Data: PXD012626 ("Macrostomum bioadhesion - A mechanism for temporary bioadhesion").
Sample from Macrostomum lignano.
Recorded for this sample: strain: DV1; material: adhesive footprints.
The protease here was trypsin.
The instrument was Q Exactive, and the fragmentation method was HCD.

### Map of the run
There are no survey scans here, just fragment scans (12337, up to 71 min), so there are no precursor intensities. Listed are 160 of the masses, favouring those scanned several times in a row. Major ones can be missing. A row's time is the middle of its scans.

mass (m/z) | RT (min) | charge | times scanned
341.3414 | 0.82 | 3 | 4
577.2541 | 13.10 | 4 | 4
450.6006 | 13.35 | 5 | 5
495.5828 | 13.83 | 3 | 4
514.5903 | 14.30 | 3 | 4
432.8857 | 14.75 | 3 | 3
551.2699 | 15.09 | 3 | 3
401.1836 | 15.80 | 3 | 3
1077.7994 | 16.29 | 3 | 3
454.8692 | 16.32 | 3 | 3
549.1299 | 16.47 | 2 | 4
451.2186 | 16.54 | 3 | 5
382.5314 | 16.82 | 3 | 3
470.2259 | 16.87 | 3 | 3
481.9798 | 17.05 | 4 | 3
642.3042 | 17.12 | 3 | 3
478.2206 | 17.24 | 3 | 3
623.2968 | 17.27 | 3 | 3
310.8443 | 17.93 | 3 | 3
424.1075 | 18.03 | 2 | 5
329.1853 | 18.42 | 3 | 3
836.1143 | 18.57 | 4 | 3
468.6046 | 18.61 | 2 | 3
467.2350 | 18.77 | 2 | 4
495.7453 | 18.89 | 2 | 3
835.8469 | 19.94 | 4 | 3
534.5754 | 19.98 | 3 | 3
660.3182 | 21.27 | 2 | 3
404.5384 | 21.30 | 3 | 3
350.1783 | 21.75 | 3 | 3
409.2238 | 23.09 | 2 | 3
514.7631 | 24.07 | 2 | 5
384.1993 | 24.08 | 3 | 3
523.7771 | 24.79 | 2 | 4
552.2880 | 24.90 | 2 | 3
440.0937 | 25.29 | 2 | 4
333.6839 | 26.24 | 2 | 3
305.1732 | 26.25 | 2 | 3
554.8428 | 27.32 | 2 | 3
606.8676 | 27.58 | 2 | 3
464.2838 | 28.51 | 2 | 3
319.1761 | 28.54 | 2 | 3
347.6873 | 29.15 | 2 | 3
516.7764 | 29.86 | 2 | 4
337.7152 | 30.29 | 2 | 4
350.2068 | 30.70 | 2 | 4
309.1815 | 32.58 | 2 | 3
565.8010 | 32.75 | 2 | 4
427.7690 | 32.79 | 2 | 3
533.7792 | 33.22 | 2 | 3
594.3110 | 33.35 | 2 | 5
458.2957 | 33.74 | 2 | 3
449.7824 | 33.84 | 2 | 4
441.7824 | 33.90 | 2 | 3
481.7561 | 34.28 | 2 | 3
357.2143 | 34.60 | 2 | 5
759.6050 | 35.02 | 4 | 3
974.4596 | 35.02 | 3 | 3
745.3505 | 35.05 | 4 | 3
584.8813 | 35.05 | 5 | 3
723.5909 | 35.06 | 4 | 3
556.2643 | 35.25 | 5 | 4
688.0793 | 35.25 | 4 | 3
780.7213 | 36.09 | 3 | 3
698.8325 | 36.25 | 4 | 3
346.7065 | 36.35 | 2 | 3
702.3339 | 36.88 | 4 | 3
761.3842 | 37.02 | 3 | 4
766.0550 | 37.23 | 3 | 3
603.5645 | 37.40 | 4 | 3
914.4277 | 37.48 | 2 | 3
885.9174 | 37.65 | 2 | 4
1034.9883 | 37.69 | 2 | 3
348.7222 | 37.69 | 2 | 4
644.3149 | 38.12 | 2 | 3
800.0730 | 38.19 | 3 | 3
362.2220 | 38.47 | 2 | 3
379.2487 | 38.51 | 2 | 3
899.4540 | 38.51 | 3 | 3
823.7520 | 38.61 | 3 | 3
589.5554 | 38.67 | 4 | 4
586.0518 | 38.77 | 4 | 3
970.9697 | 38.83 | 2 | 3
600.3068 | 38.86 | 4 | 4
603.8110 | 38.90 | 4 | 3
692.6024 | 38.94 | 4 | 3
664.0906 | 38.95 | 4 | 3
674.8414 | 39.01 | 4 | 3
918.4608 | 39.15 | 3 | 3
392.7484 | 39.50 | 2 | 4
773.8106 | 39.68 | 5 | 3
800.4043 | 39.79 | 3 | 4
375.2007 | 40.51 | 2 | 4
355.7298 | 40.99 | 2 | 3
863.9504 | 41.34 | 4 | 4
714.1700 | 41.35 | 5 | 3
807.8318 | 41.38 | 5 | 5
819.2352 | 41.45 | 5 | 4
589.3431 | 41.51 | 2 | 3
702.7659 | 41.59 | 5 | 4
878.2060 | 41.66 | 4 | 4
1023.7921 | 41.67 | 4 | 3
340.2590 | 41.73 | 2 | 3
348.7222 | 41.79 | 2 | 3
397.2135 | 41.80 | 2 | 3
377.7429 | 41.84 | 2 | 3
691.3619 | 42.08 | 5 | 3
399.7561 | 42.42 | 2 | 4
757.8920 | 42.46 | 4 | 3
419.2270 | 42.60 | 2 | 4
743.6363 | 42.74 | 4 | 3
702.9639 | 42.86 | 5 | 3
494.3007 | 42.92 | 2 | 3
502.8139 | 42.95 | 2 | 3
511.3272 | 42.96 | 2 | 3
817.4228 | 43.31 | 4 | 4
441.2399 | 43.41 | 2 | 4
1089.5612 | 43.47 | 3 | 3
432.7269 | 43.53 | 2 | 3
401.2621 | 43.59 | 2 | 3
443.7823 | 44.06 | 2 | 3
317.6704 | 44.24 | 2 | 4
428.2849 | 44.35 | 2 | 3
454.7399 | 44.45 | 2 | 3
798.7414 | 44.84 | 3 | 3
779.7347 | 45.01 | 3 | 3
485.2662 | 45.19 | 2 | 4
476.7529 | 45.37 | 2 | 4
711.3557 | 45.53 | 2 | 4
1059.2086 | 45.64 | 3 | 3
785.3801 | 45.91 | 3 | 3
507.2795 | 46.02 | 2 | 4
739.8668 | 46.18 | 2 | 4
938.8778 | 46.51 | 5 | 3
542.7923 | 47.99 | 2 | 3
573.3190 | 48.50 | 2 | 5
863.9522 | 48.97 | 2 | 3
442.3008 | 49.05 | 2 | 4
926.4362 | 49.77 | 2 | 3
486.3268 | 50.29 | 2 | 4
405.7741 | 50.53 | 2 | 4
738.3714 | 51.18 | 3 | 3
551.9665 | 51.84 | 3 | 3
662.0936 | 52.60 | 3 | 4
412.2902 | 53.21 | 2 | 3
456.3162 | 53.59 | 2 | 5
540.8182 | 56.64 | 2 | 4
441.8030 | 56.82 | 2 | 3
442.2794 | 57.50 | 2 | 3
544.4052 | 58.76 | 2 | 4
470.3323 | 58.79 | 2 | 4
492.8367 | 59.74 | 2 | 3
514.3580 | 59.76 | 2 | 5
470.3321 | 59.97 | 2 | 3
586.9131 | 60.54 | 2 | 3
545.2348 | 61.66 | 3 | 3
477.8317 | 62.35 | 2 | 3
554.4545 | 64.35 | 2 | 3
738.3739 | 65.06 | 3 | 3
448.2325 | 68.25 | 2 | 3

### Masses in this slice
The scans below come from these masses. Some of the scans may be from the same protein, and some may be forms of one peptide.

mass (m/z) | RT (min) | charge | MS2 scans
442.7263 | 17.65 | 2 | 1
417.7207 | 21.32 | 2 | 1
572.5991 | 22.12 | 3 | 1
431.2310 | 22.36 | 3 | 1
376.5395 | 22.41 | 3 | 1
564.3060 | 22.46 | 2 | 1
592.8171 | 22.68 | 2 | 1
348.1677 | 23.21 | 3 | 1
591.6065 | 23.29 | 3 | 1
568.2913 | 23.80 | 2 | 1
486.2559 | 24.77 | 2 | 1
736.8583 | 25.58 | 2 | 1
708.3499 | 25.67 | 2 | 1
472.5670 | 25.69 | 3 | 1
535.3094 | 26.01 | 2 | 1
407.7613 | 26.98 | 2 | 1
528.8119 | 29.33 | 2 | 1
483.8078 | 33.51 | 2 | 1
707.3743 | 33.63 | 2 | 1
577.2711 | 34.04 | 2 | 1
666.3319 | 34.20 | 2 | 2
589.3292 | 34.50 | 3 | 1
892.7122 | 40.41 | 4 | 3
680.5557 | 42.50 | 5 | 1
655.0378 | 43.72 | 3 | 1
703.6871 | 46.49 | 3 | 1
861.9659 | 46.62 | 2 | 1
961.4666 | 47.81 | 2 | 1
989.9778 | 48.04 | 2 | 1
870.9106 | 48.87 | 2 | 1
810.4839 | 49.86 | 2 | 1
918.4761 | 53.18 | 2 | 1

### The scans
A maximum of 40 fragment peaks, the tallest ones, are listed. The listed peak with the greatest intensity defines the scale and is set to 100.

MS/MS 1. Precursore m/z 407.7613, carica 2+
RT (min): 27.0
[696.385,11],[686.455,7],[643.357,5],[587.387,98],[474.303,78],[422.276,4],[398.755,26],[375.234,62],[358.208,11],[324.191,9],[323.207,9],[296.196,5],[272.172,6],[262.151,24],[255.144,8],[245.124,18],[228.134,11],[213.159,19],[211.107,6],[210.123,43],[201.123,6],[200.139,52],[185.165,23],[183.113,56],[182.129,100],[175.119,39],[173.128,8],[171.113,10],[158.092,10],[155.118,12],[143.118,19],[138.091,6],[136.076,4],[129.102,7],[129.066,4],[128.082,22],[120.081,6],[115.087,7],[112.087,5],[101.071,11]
Explained peaks: y5 587.387; y4 474.303; y3 375.234; LS-H2O internal 183.113; a2 200.139; b2-H2O 210.123; y1 175.119; p-H2O(2+) 398.755; y2 262.151; VI-CO internal 185.165; VI internal 213.159; y2-NH3 245.124; y3-NH3 358.208; b2 228.134; a1 101.071; y1-NH3 158.092; b3-NH3 324.191; b3-H2O 323.207; LS-CO internal 173.128; y6 686.455; LS internal 201.123; b2-NH3 211.107; Imm-R-NH3 112.087; b4-H2O 422.276
Proposed peptide: QVIVLSR, 99%

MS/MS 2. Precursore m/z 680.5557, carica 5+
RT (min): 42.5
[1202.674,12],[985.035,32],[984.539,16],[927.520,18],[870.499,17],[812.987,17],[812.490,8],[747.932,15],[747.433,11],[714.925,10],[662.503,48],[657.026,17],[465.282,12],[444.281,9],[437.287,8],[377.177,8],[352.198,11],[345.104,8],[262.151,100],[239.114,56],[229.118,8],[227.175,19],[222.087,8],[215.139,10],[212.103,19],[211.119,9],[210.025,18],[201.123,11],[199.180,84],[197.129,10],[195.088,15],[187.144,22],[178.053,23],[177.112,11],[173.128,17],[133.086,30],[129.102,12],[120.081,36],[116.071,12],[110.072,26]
Explained peaks: -
Proposed peptide: none found

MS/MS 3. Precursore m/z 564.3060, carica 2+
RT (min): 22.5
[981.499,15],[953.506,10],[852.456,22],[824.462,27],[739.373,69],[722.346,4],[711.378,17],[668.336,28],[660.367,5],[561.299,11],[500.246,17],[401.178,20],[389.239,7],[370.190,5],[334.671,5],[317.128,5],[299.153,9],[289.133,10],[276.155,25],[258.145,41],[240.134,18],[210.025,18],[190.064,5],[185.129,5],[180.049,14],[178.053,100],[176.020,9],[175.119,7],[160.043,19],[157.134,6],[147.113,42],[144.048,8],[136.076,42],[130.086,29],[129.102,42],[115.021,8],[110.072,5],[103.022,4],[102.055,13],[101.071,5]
Explained peaks: b7 739.373; y1 147.113; y1-H2O 129.102; y2-H2O 258.145; y1-NH3 130.086; b6 668.336; a8 824.462; y2 276.155; b8 852.456; b3 401.178; PAA internal 240.134; a7 711.378; b4 500.246; b9 981.499; Imm-E 102.055; a9 953.506; b5(2+) 299.153; y3 389.239; AI-CO internal 157.134; b7(2+) 370.190; AI internal 185.129; b6(2+) 334.671; b7-NH3 722.346
Proposed peptide: REDVPAAIEK, 99%

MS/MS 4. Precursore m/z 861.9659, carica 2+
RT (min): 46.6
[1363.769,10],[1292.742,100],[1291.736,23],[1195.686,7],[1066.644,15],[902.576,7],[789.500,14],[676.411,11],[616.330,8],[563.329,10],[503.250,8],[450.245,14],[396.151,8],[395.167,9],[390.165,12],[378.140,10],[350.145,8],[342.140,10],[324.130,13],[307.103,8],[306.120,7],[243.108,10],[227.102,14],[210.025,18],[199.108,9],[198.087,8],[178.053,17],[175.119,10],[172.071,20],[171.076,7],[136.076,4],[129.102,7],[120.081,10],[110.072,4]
Explained peaks: y10 M+1 1292.742; y10 1291.736; b2 172.071; y3 450.245; y6 789.500; PEY internal 390.165; y5 676.411; y4 563.329; Imm-F 120.081; y1 175.119; b4-H2O 342.140; PEYII internal 616.330; PEYI internal 503.250; y7 902.576; Imm-Y 136.076
Proposed peptide: GNSTAPEYIILIQFR selected as M+1, 99%

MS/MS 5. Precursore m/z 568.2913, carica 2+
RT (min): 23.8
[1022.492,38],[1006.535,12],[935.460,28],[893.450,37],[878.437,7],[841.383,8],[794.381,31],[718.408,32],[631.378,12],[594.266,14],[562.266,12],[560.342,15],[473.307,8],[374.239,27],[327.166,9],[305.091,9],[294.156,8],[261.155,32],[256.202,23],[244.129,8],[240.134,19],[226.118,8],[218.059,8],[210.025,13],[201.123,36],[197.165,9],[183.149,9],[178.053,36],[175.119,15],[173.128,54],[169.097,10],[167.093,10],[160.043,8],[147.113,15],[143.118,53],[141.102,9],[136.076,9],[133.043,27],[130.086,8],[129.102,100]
Explained peaks: y1-H2O 129.102; a2 173.128; y10 1022.492; b2 201.123; y7 718.408; y2 261.155; y9 935.460; Imm-C(cam) 133.043; y3 374.239; b3-H2O 240.134; y5 560.342; y1 147.113; y6 631.378; SGC(cam) internal 305.091; y4 473.307; GC(cam) internal 218.059; y2-NH3 244.129; y1-NH3 130.086; y8 878.437
Proposed peptide: ISGC(cam)SASVLNK, 99%

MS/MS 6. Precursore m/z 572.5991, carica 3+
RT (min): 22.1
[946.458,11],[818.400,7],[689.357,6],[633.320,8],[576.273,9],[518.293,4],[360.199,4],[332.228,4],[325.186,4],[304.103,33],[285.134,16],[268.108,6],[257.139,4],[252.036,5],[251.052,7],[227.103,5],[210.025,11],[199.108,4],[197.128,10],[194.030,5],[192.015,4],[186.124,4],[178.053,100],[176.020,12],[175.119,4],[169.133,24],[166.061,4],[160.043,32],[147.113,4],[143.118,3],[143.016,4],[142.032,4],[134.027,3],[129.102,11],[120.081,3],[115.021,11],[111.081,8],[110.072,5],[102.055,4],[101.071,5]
Explained peaks: b2 285.134; y1-H2O 129.102; y6 633.320; Imm-H 110.072; y3 332.228; y1 147.113; y5 518.293; Imm-E 102.055; a2 257.139; Imm-F 120.081
Proposed peptide: FHPEEEGSGLDADGKK, 90%

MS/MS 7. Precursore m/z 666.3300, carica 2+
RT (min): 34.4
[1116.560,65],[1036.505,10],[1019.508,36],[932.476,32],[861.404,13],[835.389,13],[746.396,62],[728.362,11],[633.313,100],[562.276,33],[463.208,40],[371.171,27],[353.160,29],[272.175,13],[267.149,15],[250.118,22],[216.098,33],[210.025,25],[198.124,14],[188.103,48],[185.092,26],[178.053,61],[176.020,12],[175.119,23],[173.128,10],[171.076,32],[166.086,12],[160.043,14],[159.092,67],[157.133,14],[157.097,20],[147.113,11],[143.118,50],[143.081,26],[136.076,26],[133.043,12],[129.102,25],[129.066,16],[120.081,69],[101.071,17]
Explained peaks: y6 633.313; Imm-W 159.092; y10 1116.560; y7 746.396; a2 188.103; y4 463.208; y9 1019.508; y5 562.276; b2 216.098; y8 932.476; PSW-H2O internal 353.160; PSW internal 371.171; PS internal 185.092; VG-CO internal 129.102; y1 175.119; VG internal 157.097; GA-CO internal 101.071; GA internal 129.066; Imm-C(cam) 133.043
Proposed peptide: NTPSWIAVGAC(cam)R, 99%

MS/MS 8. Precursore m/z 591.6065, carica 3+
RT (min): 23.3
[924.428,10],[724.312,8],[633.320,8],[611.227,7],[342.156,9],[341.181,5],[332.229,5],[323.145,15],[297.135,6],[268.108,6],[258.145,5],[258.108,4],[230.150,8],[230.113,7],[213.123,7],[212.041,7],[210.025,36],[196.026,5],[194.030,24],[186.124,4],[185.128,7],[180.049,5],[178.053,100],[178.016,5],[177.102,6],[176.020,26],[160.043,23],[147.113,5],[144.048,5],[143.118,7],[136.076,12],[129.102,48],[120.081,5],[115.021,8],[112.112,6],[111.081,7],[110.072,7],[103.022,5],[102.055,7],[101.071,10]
Explained peaks: y1-H2O 129.102; b2 342.156; y6 633.320; Imm-H 110.072; Imm-E 102.055; a1 177.102; y1 147.113; Imm-F 120.081; y3 332.229
Proposed peptide: (cam)-FHPEEEGSGLDADGKK, 20% / FH(cam)PEEEGSGLDADGKK, 20% / none of these, 60%

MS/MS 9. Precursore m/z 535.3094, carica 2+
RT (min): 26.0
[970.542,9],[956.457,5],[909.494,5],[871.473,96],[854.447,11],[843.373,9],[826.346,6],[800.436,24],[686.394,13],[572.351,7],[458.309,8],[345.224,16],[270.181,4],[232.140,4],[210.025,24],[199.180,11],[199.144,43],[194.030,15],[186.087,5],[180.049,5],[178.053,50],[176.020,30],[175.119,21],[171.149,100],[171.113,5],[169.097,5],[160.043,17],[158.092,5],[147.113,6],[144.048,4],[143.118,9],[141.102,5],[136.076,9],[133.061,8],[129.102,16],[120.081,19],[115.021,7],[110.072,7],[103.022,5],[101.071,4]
Explained peaks: a2 171.149; y8 871.473; b2 199.144; y7 800.436; y1 175.119; y3 345.224; y6 686.394; y8-NH3 854.447; VA-CO internal 143.118; y9 970.542; y4 458.309; y5 572.351; VA internal 171.113; AN internal 186.087; y1-NH3 158.092; b3 270.181
Proposed peptide: VVANNNLGLR, 99%

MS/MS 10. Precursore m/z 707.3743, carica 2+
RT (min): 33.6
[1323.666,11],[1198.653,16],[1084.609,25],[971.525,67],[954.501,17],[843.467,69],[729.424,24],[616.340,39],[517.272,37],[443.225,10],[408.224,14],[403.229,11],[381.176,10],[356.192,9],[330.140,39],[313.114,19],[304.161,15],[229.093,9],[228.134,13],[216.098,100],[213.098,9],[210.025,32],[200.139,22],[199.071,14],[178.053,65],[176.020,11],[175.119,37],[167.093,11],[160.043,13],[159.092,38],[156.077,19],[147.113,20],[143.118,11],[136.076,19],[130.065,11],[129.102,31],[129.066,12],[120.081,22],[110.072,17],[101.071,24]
Explained peaks: b2 216.098; y7 843.467; y8 971.525; b3 330.140; y5 616.340; y4 517.272; y1 175.119; y9 1084.609; y6 729.424; Imm-Q 101.071; NL-CO internal 200.139; b3-NH3 313.114; y8-NH3 954.501; y10 1198.653; y2 304.161; b2-NH3 199.071; NL internal 228.134; y3 403.229; b4 443.225; NLQ internal 356.192; NN internal 229.093
Proposed peptide: TNNLQNLVNVER, 99%

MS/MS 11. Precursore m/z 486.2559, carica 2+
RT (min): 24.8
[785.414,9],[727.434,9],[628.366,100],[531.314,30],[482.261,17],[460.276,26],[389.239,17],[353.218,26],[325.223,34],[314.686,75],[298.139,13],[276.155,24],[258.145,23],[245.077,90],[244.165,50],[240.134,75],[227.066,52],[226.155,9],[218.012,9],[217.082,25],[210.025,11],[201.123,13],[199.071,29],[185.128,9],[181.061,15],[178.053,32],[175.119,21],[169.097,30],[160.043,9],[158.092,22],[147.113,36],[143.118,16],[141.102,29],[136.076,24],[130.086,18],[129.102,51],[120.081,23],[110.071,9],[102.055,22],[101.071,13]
Compared with scan 3, this peptide measures about 156.10 Da lighter. Recurring here: that scan's y1, y2 and y3. Moved by the same mass: scan 3's b3 to 245.077 (b2 here).
Explained peaks: y6 628.366; b2 245.077; PAA internal 240.134; y6(2+) 314.686; b2-H2O 227.066; y1-H2O 129.102; y1 147.113; y5 531.314; PA internal 169.097; PA-CO internal 141.102; y4 460.276; PAAI internal 353.218; a2 217.082; y2 276.155; y2-H2O 258.145; a1 102.055; y1-NH3 130.086; PAAIE internal 482.261; y3 389.239; y7 727.434; AI internal 185.128
Proposed peptide: EDVPAAIEK, 99%

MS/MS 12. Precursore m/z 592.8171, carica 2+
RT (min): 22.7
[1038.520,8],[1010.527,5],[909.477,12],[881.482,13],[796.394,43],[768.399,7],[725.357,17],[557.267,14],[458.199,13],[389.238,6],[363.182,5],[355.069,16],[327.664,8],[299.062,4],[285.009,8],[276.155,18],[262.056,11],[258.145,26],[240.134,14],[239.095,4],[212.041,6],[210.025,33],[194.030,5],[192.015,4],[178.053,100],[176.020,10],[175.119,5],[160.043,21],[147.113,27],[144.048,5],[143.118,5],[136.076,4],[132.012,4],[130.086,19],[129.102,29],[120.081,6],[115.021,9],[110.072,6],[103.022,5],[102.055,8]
Explained peaks: b7 796.394; y1-H2O 129.102; y1 147.113; y2-H2O 258.145; y1-NH3 130.086; y2 276.155; b6 725.357; b4 557.267; PAA internal 240.134; a8 881.482; b3 458.199; b8 909.477; b9 1038.520; b5(2+) 327.664; Imm-E 102.055; a7 768.399; y3 389.238; a9 1010.527; b6(2+) 363.182
Proposed peptide: (cam)-REDVPAAIEK, 35% / RE(cam)DVPAAIEK, 20% / RED(cam)VPAAIEK, 15% / none of these, 30%

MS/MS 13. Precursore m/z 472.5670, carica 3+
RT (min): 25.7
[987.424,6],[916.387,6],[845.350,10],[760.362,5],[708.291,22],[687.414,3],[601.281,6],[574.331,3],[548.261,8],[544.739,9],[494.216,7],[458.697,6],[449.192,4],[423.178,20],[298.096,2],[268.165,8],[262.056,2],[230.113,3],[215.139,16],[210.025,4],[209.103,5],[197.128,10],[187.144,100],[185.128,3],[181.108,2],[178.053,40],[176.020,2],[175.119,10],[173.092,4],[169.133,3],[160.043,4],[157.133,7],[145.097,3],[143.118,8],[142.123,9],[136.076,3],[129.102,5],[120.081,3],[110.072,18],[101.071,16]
Explained peaks: a2 187.144; y5 708.291; y6(2+) 423.178; Imm-H 110.072; b2 215.139; y1 175.119; y6 845.350; b2-H2O 197.128; y9(2+) 544.739; y4 548.261; y8(2+) 494.216; y10(2+) 601.281; y7(2+) 458.697; y8 987.424; y7 916.387; AH internal 209.103; TA internal 173.092; y3 449.192; TA-CO internal 145.097; AH-CO internal 181.108; HC(cam) internal 298.096
Proposed peptide: TILTAAHC(cam)VC(cam)NR, 99%

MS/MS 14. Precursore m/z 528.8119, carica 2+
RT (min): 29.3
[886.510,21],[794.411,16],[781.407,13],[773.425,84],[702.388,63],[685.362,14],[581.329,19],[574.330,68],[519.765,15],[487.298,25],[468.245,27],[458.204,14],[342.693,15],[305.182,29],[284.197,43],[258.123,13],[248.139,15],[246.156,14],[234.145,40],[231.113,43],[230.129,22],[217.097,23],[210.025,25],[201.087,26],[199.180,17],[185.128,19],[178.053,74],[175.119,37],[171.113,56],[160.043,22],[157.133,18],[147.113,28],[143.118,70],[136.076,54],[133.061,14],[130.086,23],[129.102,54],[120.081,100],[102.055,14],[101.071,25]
Explained peaks: y8 773.425; a2 143.118; y6 574.330; y7 702.388; b2 171.113; b3 284.197; y1 175.119; y5 487.298; Imm-Q 101.071; y9 886.510; y7-H2O(2+) 342.693; y2 246.156; y7-NH3 685.362
Proposed peptide: GLLAQSGAIAR, 99%
Likely also present: QFAEIYASK, charge 2, m/z 528.77; its peaks: y1 147.113; y2 234.145; y3 305.182; y4 468.245; y5 581.329; y7 781.407

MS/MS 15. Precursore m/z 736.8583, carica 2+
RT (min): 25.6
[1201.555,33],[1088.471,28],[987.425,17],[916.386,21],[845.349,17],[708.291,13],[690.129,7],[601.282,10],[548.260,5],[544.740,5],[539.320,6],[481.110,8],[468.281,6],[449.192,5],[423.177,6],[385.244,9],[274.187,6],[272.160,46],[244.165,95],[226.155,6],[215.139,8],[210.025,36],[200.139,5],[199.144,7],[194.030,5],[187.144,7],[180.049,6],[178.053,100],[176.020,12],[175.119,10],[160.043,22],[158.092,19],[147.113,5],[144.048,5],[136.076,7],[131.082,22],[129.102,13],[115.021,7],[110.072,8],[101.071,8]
Against scan 13, this peptide measures about 57.02 Da heavier. Shared peaks include that scan's y4, y5, y6, y6(2+), y7, y8, y9(2+) and y10(2+). Shifted by that mass: scan 13's b2 to 272.160.
Explained peaks: a2 244.165; b2 272.160; y10 1201.555; y9 1088.471; a1 131.082; y7 916.386; y1-NH3 158.092; y6 845.349; y8 987.425; y5 708.291; y10(2+) 601.282; y1 175.119; b3 385.244; LT internal 215.139; Imm-H 110.072; LT-CO internal 187.144; b4-H2O 468.281; b5-H2O 539.320; y6(2+) 423.177; y3 449.192; y9(2+) 544.740; y4 548.260
Proposed peptide: (cam)-TILTAAHC(cam)VC(cam)NR, 60% / none of these, 40%

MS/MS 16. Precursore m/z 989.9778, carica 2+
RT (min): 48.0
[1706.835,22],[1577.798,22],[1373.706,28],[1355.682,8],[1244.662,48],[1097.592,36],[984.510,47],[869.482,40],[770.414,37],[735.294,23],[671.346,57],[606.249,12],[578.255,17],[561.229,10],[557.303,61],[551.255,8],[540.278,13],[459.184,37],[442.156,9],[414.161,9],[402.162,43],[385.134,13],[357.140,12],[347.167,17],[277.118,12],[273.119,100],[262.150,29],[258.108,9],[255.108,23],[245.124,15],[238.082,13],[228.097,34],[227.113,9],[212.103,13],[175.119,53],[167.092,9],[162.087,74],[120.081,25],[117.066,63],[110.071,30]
Explained peaks: b2 273.119; a1 117.066; y5 557.303; y6 671.346; y1 175.119; y11 1244.662; y9 984.510; b3 402.162; y8 869.482; b4 459.184; y7 770.414; y10 1097.592; y12 1373.706; Imm-F 120.081; b6 735.294; b2-H2O 255.108; y15 1706.835; y14 1577.798; y3 347.167; a5 578.255; a2 245.124; b3-NH3 385.134; NP internal 212.103; y5-NH3 540.278; b5 606.249; FE internal 277.118; QE internal 258.108; b4-NH3 442.156; y12-H2O 1355.682
Proposed peptide: (cam)-SQEGFEFLDVVNPLGDR, 75% / none of these, 25%

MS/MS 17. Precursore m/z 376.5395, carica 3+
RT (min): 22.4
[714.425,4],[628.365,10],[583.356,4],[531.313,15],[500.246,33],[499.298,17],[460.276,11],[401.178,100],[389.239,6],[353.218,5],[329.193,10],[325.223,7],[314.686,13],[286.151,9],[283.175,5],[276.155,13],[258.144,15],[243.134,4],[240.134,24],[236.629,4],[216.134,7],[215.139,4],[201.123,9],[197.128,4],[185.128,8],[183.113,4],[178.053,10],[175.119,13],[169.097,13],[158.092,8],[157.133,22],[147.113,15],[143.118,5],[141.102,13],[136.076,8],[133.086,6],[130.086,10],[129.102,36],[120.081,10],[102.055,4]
Same neutral mass as scan 3, at another charge and at about the same time. The peaks in common include that scan's b3, b4, y1, y2 and y3.
Explained peaks: b3 401.178; y1-H2O 129.102; b4 500.246; PAA internal 240.134; AI-CO internal 157.133; y2-H2O 258.144; y5 531.313; y1 147.113; PA-CO internal 141.102; y2 276.155; y6(2+) 314.686; PA internal 169.097; y4 460.276; y1-NH3 130.086; y6 628.365; b2 286.151; AI internal 185.128; y3 389.239; PAAI internal 353.218; IE internal 243.134; IE-CO internal 215.139; VP internal 197.128; Imm-E 102.055
Proposed peptide: REDVPAAIEK, 99%

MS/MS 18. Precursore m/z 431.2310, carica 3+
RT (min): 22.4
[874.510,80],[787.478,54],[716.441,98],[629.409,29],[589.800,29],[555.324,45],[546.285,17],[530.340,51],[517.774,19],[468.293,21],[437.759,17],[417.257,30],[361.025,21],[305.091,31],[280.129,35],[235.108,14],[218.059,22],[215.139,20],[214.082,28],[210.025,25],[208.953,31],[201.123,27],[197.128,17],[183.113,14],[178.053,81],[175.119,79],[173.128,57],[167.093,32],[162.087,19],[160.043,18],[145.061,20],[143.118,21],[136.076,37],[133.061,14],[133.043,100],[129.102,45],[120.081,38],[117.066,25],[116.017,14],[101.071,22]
Compared with scan 5, the neutral mass is about 156.10 Da heavier. Shared peaks include scan 5's b2. Moved by the same mass: scan 5's y2 to 417.257 (y3 here), y3 to 530.340 (y4 here), y4 to 629.409 (y5 here), y5 to 716.441 (y6 here), y6 to 787.478 (y7 here).
Explained peaks: Imm-C(cam) 133.043; y6 716.441; y8 874.510; y1 175.119; a2 173.128; y7 787.478; y4 530.340; SGC(cam) internal 305.091; y3 417.257; y11(2+) 589.800; y5 629.409; b2 201.123; SG-CO internal 117.066; GC(cam) internal 218.059; SG internal 145.061; y9(2+) 517.774; y8(2+) 437.759; y10(2+) 546.285; b2-H2O 183.113
Proposed peptide: ISGC(cam)SASVLNKR, 99%

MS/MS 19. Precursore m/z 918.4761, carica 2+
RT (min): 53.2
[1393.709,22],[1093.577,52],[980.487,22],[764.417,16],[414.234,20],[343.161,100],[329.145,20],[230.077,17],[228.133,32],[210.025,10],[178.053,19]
Explained peaks: b3 343.161; y9 1093.577; b2 228.133; y12 1393.709; y8 980.487; SNVL internal 414.234; NDV internal 329.145; ND internal 230.077; y6 764.417
Proposed peptide: INDVSNVLTDFEELVK selected as M+1, 90%

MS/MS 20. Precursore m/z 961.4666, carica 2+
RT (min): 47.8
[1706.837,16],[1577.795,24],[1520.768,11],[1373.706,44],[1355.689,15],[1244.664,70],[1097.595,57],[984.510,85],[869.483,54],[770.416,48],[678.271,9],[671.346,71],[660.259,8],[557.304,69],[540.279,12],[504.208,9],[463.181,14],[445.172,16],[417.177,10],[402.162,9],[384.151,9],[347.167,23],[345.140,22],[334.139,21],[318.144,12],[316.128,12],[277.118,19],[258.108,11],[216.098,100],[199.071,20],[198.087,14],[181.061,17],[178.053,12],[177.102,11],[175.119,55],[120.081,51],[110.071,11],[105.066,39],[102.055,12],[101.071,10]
Explained peaks: b2 216.098; y9 984.510; y6 671.346; y11 1244.664; y5 557.304; y10 1097.595; y1 175.119; y8 869.483; Imm-F 120.081; y7 770.416; y12 1373.706; y14 1577.795; y3 347.167; b3 345.140; EGF internal 334.139; b2-NH3 199.071; FE internal 277.118; y15 1706.837; y12-H2O 1355.689; b2-H2O 198.087; EGFE internal 463.181; y5-NH3 540.279; EGF-H2O internal 316.128; Imm-E 102.055; QE internal 258.108; y13 1520.768; Imm-Q 101.071; b4-H2O 384.151; b4 402.162; b6 678.271; b6-H2O 660.259
Proposed peptide: SQEGFEFLDVVNPLGDR, 99%

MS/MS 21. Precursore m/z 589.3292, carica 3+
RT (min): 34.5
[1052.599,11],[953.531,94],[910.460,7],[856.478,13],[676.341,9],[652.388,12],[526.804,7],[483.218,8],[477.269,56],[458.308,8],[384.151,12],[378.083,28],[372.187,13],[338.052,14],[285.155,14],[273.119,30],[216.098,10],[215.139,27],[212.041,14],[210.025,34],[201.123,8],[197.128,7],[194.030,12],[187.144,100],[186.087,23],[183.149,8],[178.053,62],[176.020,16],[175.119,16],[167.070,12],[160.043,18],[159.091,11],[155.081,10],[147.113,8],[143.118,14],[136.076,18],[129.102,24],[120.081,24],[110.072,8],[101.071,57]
Explained peaks: a2 187.144; y9 953.531; Imm-Q 101.071; y9(2+) 477.269; QSG internal 273.119; b2 215.139; Imm-F 120.081; GQ internal 186.087; y1 175.119; GQV internal 285.155; SGQV internal 372.187; y8 856.478; y6 652.388; y10 1052.599; QS internal 216.098; PG internal 155.081; Imm-H 110.072; y4 458.308; b2-H2O 197.128; y10(2+) 526.804
Proposed peptide: TLQSGQVVPGFGHAVLR, 90%

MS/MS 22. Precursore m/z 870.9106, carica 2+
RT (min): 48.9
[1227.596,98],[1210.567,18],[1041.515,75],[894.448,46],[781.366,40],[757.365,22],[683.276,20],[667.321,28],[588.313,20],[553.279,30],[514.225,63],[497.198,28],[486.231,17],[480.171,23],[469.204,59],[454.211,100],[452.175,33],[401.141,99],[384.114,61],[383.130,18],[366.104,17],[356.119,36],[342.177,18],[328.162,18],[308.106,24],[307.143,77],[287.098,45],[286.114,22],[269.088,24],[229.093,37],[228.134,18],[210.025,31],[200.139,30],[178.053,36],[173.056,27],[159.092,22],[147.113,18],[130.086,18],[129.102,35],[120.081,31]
Explained peaks: y3 454.211; b4 401.141; y9 1227.596; y2 307.143; y8 1041.515; b5 514.225; b4-NH3 384.114; y7 894.448; b3 287.098; y6 781.366; NN internal 229.093; y1-H2O 129.102; Imm-F 120.081; y4 553.279; NI-CO internal 200.139; y5 667.321; b5-NH3 497.198; b2 173.056; b3-H2O 269.088; FC(cam) internal 308.106; GNN internal 286.114; Imm-W 159.092; b6-NH3 683.276; b4-H2O 383.130; y1 147.113; NI internal 228.134; y1-NH3 130.086; y9-NH3 1210.567; NNI internal 342.177; NNV internal 328.162; a5 486.231
Proposed peptide: DGNNIWFLNNVFC(cam)K, 99%

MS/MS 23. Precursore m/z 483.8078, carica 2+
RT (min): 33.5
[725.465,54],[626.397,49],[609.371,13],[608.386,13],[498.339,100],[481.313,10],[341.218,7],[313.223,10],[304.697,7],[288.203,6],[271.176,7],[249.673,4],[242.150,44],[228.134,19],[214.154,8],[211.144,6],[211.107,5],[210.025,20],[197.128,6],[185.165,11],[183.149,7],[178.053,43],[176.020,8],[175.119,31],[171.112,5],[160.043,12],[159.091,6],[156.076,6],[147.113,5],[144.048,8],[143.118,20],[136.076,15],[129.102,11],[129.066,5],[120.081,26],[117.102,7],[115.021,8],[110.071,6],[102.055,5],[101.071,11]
Explained peaks: y4 498.339; y6 725.465; y5 626.397; b3 242.150; y1 175.119; GI-CO internal 143.118; VQ internal 228.134; y5-NH3 609.371; a2 101.071; y4-NH3 481.313; a4 313.223; a3 214.154; PL-CO internal 183.149; b4 341.218; y2-NH3 271.176; PL internal 211.144; y2 288.203; b2 129.066; GI internal 171.112; y4(2+) 249.673
Proposed peptide: AGIVQPLLR, 99%

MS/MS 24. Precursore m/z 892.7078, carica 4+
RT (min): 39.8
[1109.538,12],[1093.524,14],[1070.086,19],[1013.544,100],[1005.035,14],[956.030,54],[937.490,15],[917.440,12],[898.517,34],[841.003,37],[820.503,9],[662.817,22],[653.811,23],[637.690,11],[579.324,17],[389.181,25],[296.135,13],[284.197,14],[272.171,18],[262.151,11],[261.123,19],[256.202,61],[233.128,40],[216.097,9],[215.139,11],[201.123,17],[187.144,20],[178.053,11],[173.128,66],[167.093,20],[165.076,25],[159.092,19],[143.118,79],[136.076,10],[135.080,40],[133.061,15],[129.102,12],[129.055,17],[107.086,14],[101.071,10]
Explained peaks: -
Proposed peptide: no confident match

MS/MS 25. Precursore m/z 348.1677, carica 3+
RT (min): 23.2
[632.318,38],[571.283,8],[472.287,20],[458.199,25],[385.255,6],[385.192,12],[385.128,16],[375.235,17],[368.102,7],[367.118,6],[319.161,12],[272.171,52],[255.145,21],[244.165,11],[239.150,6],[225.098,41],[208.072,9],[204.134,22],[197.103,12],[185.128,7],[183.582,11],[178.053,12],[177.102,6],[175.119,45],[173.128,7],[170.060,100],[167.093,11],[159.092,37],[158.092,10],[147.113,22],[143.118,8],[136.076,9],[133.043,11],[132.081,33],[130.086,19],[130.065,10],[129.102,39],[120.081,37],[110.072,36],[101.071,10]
Explained peaks: y2 272.171; y1 175.119; y5 632.318; Imm-W 159.092; Imm-H 110.072; y2-NH3 255.145; y4 472.287; SHC(cam) internal 385.128; y6(2+) 385.192; Imm-C(cam) 133.043; y1-NH3 158.092; SHC(cam)-H2O internal 367.118; y3 385.255
Proposed peptide: WSHC(cam)SIPR, 99%

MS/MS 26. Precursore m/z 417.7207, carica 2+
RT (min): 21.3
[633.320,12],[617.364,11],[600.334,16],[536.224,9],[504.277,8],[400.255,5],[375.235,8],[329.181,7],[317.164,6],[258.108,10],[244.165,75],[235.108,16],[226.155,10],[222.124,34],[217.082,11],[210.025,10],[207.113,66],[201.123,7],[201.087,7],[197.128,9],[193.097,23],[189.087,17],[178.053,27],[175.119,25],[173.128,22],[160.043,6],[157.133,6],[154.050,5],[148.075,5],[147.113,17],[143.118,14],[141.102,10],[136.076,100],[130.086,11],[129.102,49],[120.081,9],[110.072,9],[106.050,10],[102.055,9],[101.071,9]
Explained peaks: Imm-Y 136.076; y2 244.165; a2 207.113; y1-H2O 129.102; y1 147.113; y6 600.334; b2 235.108; y1-NH3 130.086; y2-H2O 226.155; AEG internal 258.108; VP internal 197.128; Imm-E 102.055; AE internal 201.087; y4 400.255
Proposed peptide: AYAEGVPK, 98%

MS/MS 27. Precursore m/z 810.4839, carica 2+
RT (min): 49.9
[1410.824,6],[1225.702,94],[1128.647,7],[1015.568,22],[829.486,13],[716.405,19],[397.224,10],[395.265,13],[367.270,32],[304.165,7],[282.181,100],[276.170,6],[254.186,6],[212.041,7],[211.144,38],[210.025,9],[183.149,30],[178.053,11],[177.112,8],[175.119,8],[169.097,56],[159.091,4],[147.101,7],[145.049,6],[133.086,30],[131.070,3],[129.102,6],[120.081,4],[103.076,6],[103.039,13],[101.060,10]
Explained peaks: b3 282.181; y11 1225.702; PA internal 169.097; b2 211.144; a4 367.270; a2 183.149; y9 1015.568; y7 716.405; b4 395.265; y8 829.486; PIW internal 397.224; y1 175.119; y10 1128.647; a3 254.186; Imm-W 159.091
Proposed peptide: IPALPIWLANSVVAR, 99%

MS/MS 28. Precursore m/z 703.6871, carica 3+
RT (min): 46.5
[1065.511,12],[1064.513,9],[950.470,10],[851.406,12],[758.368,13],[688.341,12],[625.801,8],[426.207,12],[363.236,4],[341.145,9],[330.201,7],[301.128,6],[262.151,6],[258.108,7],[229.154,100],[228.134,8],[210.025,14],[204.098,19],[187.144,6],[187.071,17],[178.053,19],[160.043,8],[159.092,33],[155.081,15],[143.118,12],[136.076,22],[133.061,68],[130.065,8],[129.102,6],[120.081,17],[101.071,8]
Explained peaks: -
Proposed peptide: unassigned

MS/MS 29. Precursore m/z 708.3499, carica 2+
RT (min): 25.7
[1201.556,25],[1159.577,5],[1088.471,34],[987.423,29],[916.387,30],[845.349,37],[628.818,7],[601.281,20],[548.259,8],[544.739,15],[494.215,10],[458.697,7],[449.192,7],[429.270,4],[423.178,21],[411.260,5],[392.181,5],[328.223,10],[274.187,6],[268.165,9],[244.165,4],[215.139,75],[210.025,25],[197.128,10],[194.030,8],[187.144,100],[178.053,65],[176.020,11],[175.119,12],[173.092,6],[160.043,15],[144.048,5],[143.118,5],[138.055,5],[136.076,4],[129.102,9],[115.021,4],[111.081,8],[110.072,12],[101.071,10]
The same neutral mass as scan 13, at another charge and at about the same time. Shared peaks include that scan's y6, y6(2+), y7, y7(2+), y8, y8(2+), y9(2+) and y10(2+).
Explained peaks: a2 187.144; b2 215.139; y6 845.349; y9 1088.471; y7 916.387; y8 987.423; y10 1201.556; y6(2+) 423.178; y10(2+) 601.281; y9(2+) 544.739; Imm-H 110.072; y1 175.119; y8(2+) 494.215; b2-H2O 197.128; b3 328.223; y4 548.259; y3 449.192; y7(2+) 458.697; TA internal 173.092; b4-H2O 411.260; b4 429.270
Proposed peptide: TILTAAHC(cam)VC(cam)NR, 99%

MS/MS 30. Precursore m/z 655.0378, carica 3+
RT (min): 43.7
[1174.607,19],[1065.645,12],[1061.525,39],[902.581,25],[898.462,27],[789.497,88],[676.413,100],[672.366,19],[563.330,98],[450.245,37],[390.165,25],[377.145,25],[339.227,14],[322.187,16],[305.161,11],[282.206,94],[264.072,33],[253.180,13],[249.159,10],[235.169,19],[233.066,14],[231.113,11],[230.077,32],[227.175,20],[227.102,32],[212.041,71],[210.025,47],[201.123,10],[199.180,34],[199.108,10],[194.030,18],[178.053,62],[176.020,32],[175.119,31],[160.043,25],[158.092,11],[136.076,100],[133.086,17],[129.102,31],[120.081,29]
Explained peaks: Imm-Y 136.076; y5 676.413; y4 563.330; y6 789.497; b10 1061.525; y3 450.245; II-CO internal 199.180; PE internal 227.102; y1 175.119; Imm-F 120.081; b9 898.462; y7 902.581; PEY internal 390.165; II internal 227.175; b11 1174.607; b7 672.366; y2 322.187; y8 1065.645; y2-NH3 305.161; y1-NH3 158.092; PE-CO internal 199.108
Proposed peptide: IKGNSTAPEYIILIQFR, 99%

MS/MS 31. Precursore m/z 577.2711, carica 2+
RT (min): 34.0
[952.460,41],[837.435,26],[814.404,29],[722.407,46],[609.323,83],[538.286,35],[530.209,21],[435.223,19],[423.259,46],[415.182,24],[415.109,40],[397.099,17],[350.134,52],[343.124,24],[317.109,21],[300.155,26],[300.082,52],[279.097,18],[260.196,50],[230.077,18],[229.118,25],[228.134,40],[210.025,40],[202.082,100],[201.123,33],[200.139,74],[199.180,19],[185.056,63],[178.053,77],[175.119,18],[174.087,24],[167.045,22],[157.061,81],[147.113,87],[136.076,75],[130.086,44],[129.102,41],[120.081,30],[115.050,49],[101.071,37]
Explained peaks: b2 202.082; y1 147.113; y5 609.323; Imm-Y 136.076; b2-NH3 185.056; b3-NH3 300.082; ADY internal 350.134; y2 260.196; y6 722.407; y3 423.259; y1-NH3 130.086; y1-H2O 129.102; y8 952.460; b4-NH3 415.109; y4 538.286; DL-CO internal 201.123; DLA internal 300.155; y7 837.435; DL internal 229.118; DDLA internal 415.182; a2 174.087; b3 317.109; DY internal 279.097; ND internal 230.077
Proposed peptide: SNDDLADYIK, 99%

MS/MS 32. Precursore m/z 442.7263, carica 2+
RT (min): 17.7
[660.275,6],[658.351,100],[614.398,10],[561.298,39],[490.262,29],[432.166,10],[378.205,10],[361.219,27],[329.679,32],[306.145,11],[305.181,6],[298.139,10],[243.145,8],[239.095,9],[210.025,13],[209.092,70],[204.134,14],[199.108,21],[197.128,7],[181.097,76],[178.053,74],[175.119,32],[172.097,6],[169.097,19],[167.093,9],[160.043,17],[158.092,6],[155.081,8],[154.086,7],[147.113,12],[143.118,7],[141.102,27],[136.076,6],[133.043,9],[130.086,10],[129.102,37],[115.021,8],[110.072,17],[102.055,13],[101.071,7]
Explained peaks: y6 658.351; b2-H2O 209.092; y5 561.298; y6(2+) 329.679; y1 175.119; y4 490.262; PA-CO internal 141.102; y3 361.219; a2 199.108; PA internal 169.097; a1 102.055; b3-H2O 306.145; PAE internal 298.139; y7(2+) 378.205; y1-NH3 158.092
Proposed peptide: EPPAESVR, 99%

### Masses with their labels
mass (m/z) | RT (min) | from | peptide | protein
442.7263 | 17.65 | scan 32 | EPPAESVR | Calpain catalytic domain-containing protein (A0A1I8IB90)
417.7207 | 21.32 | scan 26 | AYAEGVPK | Citrate synthase (A0A267GLV3)
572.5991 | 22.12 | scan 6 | FHPEEEGSGLDADGKK | Phosphoglycerate kinase (A0A267EWT1)
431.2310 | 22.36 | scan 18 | ISGC(cam)SASVLNKR | Peptidase S1 domain-containing protein (A0A267FJZ0)
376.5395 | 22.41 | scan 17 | REDVPAAIEK | Calpain catalytic domain-containing protein (A0A1I8IB90)
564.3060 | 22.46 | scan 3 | REDVPAAIEK | Calpain catalytic domain-containing protein (A0A1I8IB90)
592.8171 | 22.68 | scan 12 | (cam)-REDVPAAIEK (only a guess) | Calpain catalytic domain-containing protein (A0A1I8IB90), if the peptide is right
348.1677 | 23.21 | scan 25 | WSHC(cam)SIPR | MACPF domain-containing protein (A0A267FHC7)
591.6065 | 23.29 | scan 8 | (cam)-FHPEEEGSGLDADGKK (only a guess) | Phosphoglycerate kinase (A0A267EWT1), if the peptide is right
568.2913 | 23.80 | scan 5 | ISGC(cam)SASVLNK | Peptidase S1 domain-containing protein (A0A267FJZ0)
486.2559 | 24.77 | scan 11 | EDVPAAIEK | Calpain catalytic domain-containing protein (A0A1I8IB90)
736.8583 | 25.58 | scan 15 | (cam)-TILTAAHC(cam)VC(cam)NR (uncertain) | Peptidase S1 domain-containing protein (A0A267FJZ0), if the peptide is right
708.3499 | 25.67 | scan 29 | TILTAAHC(cam)VC(cam)NR | Peptidase S1 domain-containing protein (A0A267FJZ0)
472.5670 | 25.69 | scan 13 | TILTAAHC(cam)VC(cam)NR | Peptidase S1 domain-containing protein (A0A267FJZ0)
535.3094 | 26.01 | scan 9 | VVANNNLGLR | Calpain catalytic domain-containing protein (A0A1I8IB90)
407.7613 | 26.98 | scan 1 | QVIVLSR | Calpain catalytic domain-containing protein (A0A1I8IB90)
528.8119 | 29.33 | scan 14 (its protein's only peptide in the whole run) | GLLAQSGAIAR | Glutathione transferase (A0A267GZD7) (rests on one peptide)
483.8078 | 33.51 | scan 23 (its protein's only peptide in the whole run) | AGIVQPLLR | IBB domain-containing protein (A0A1I8G2E9) (rests on one peptide)
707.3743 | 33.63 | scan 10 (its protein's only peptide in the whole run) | TNNLQNLVNVER | a variant or close relative of Large ribosomal subunit protein eL22 (A0A267DFX9) (rests on one peptide)
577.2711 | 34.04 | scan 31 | SNDDLADYIK | Calpain catalytic domain-containing protein (A0A1I8IB90)
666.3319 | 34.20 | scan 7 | NTPSWIAVGAC(cam)R | Calpain catalytic domain-containing protein (A0A1I8IB90)
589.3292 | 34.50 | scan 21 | TLQSGQVVPGFGHAVLR | Citrate synthase (A0A267GLV3)
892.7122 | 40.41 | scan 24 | unknown | -
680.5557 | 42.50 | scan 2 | unknown | -
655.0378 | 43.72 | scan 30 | IKGNSTAPEYIILIQFR | Calpain catalytic domain-containing protein (A0A1I8IB90)
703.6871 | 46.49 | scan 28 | unknown | -
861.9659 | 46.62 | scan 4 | GNSTAPEYIILIQFR selected as M+1 | Calpain catalytic domain-containing protein (A0A1I8IB90)
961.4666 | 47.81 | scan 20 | SQEGFEFLDVVNPLGDR | Calpain catalytic domain-containing protein (A0A1I8IB90)
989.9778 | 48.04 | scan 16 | (cam)-SQEGFEFLDVVNPLGDR (uncertain) | Calpain catalytic domain-containing protein (A0A1I8IB90), if the peptide is right
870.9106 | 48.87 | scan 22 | DGNNIWFLNNVFC(cam)K | Calpain catalytic domain-containing protein (A0A1I8IB90)
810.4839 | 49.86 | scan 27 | IPALPIWLANSVVAR | MACPF domain-containing protein (A0A267FHC7)
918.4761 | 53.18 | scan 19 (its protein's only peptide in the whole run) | INDVSNVLTDFEELVK selected as M+1 | Eukaryotic translation initiation factor 3 subunit C (A0A1I8GSS6) (rests on one peptide)

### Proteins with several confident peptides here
- Scans 1, 3, 4, 7, 9, 11, 17, 20, 22, 30, 31 and 32: 11 peptides of Calpain catalytic domain-containing protein (A0A1I8IB90). These scans cover residues 598-605, 636-642, 683-694, 736-759, 774-800, 811-827 and 846-855 of its 2101 residues. Scans 12 and 16 may belong here too.
- Scans 5, 13, 18 and 29: 3 peptides of Peptidase S1 domain-containing protein (BOX15_Mlig007235g4, A0A267FJZ0). These scans cover residues 67-90 of its 254 residues. Scan 15 may belong here too.
- Scans 21 and 26: 2 peptides of Citrate synthase (BOX15_Mlig020621g3, A0A267GLV3). These scans cover residues 188-195 and 339-355 of its 470 residues.
- Scans 25 and 27: 2 peptides of MACPF domain-containing protein (BOX15_Mlig027585g1, A0A267FHC7). These scans cover residues 797-811 and 1586-1593 of its 1685 residues.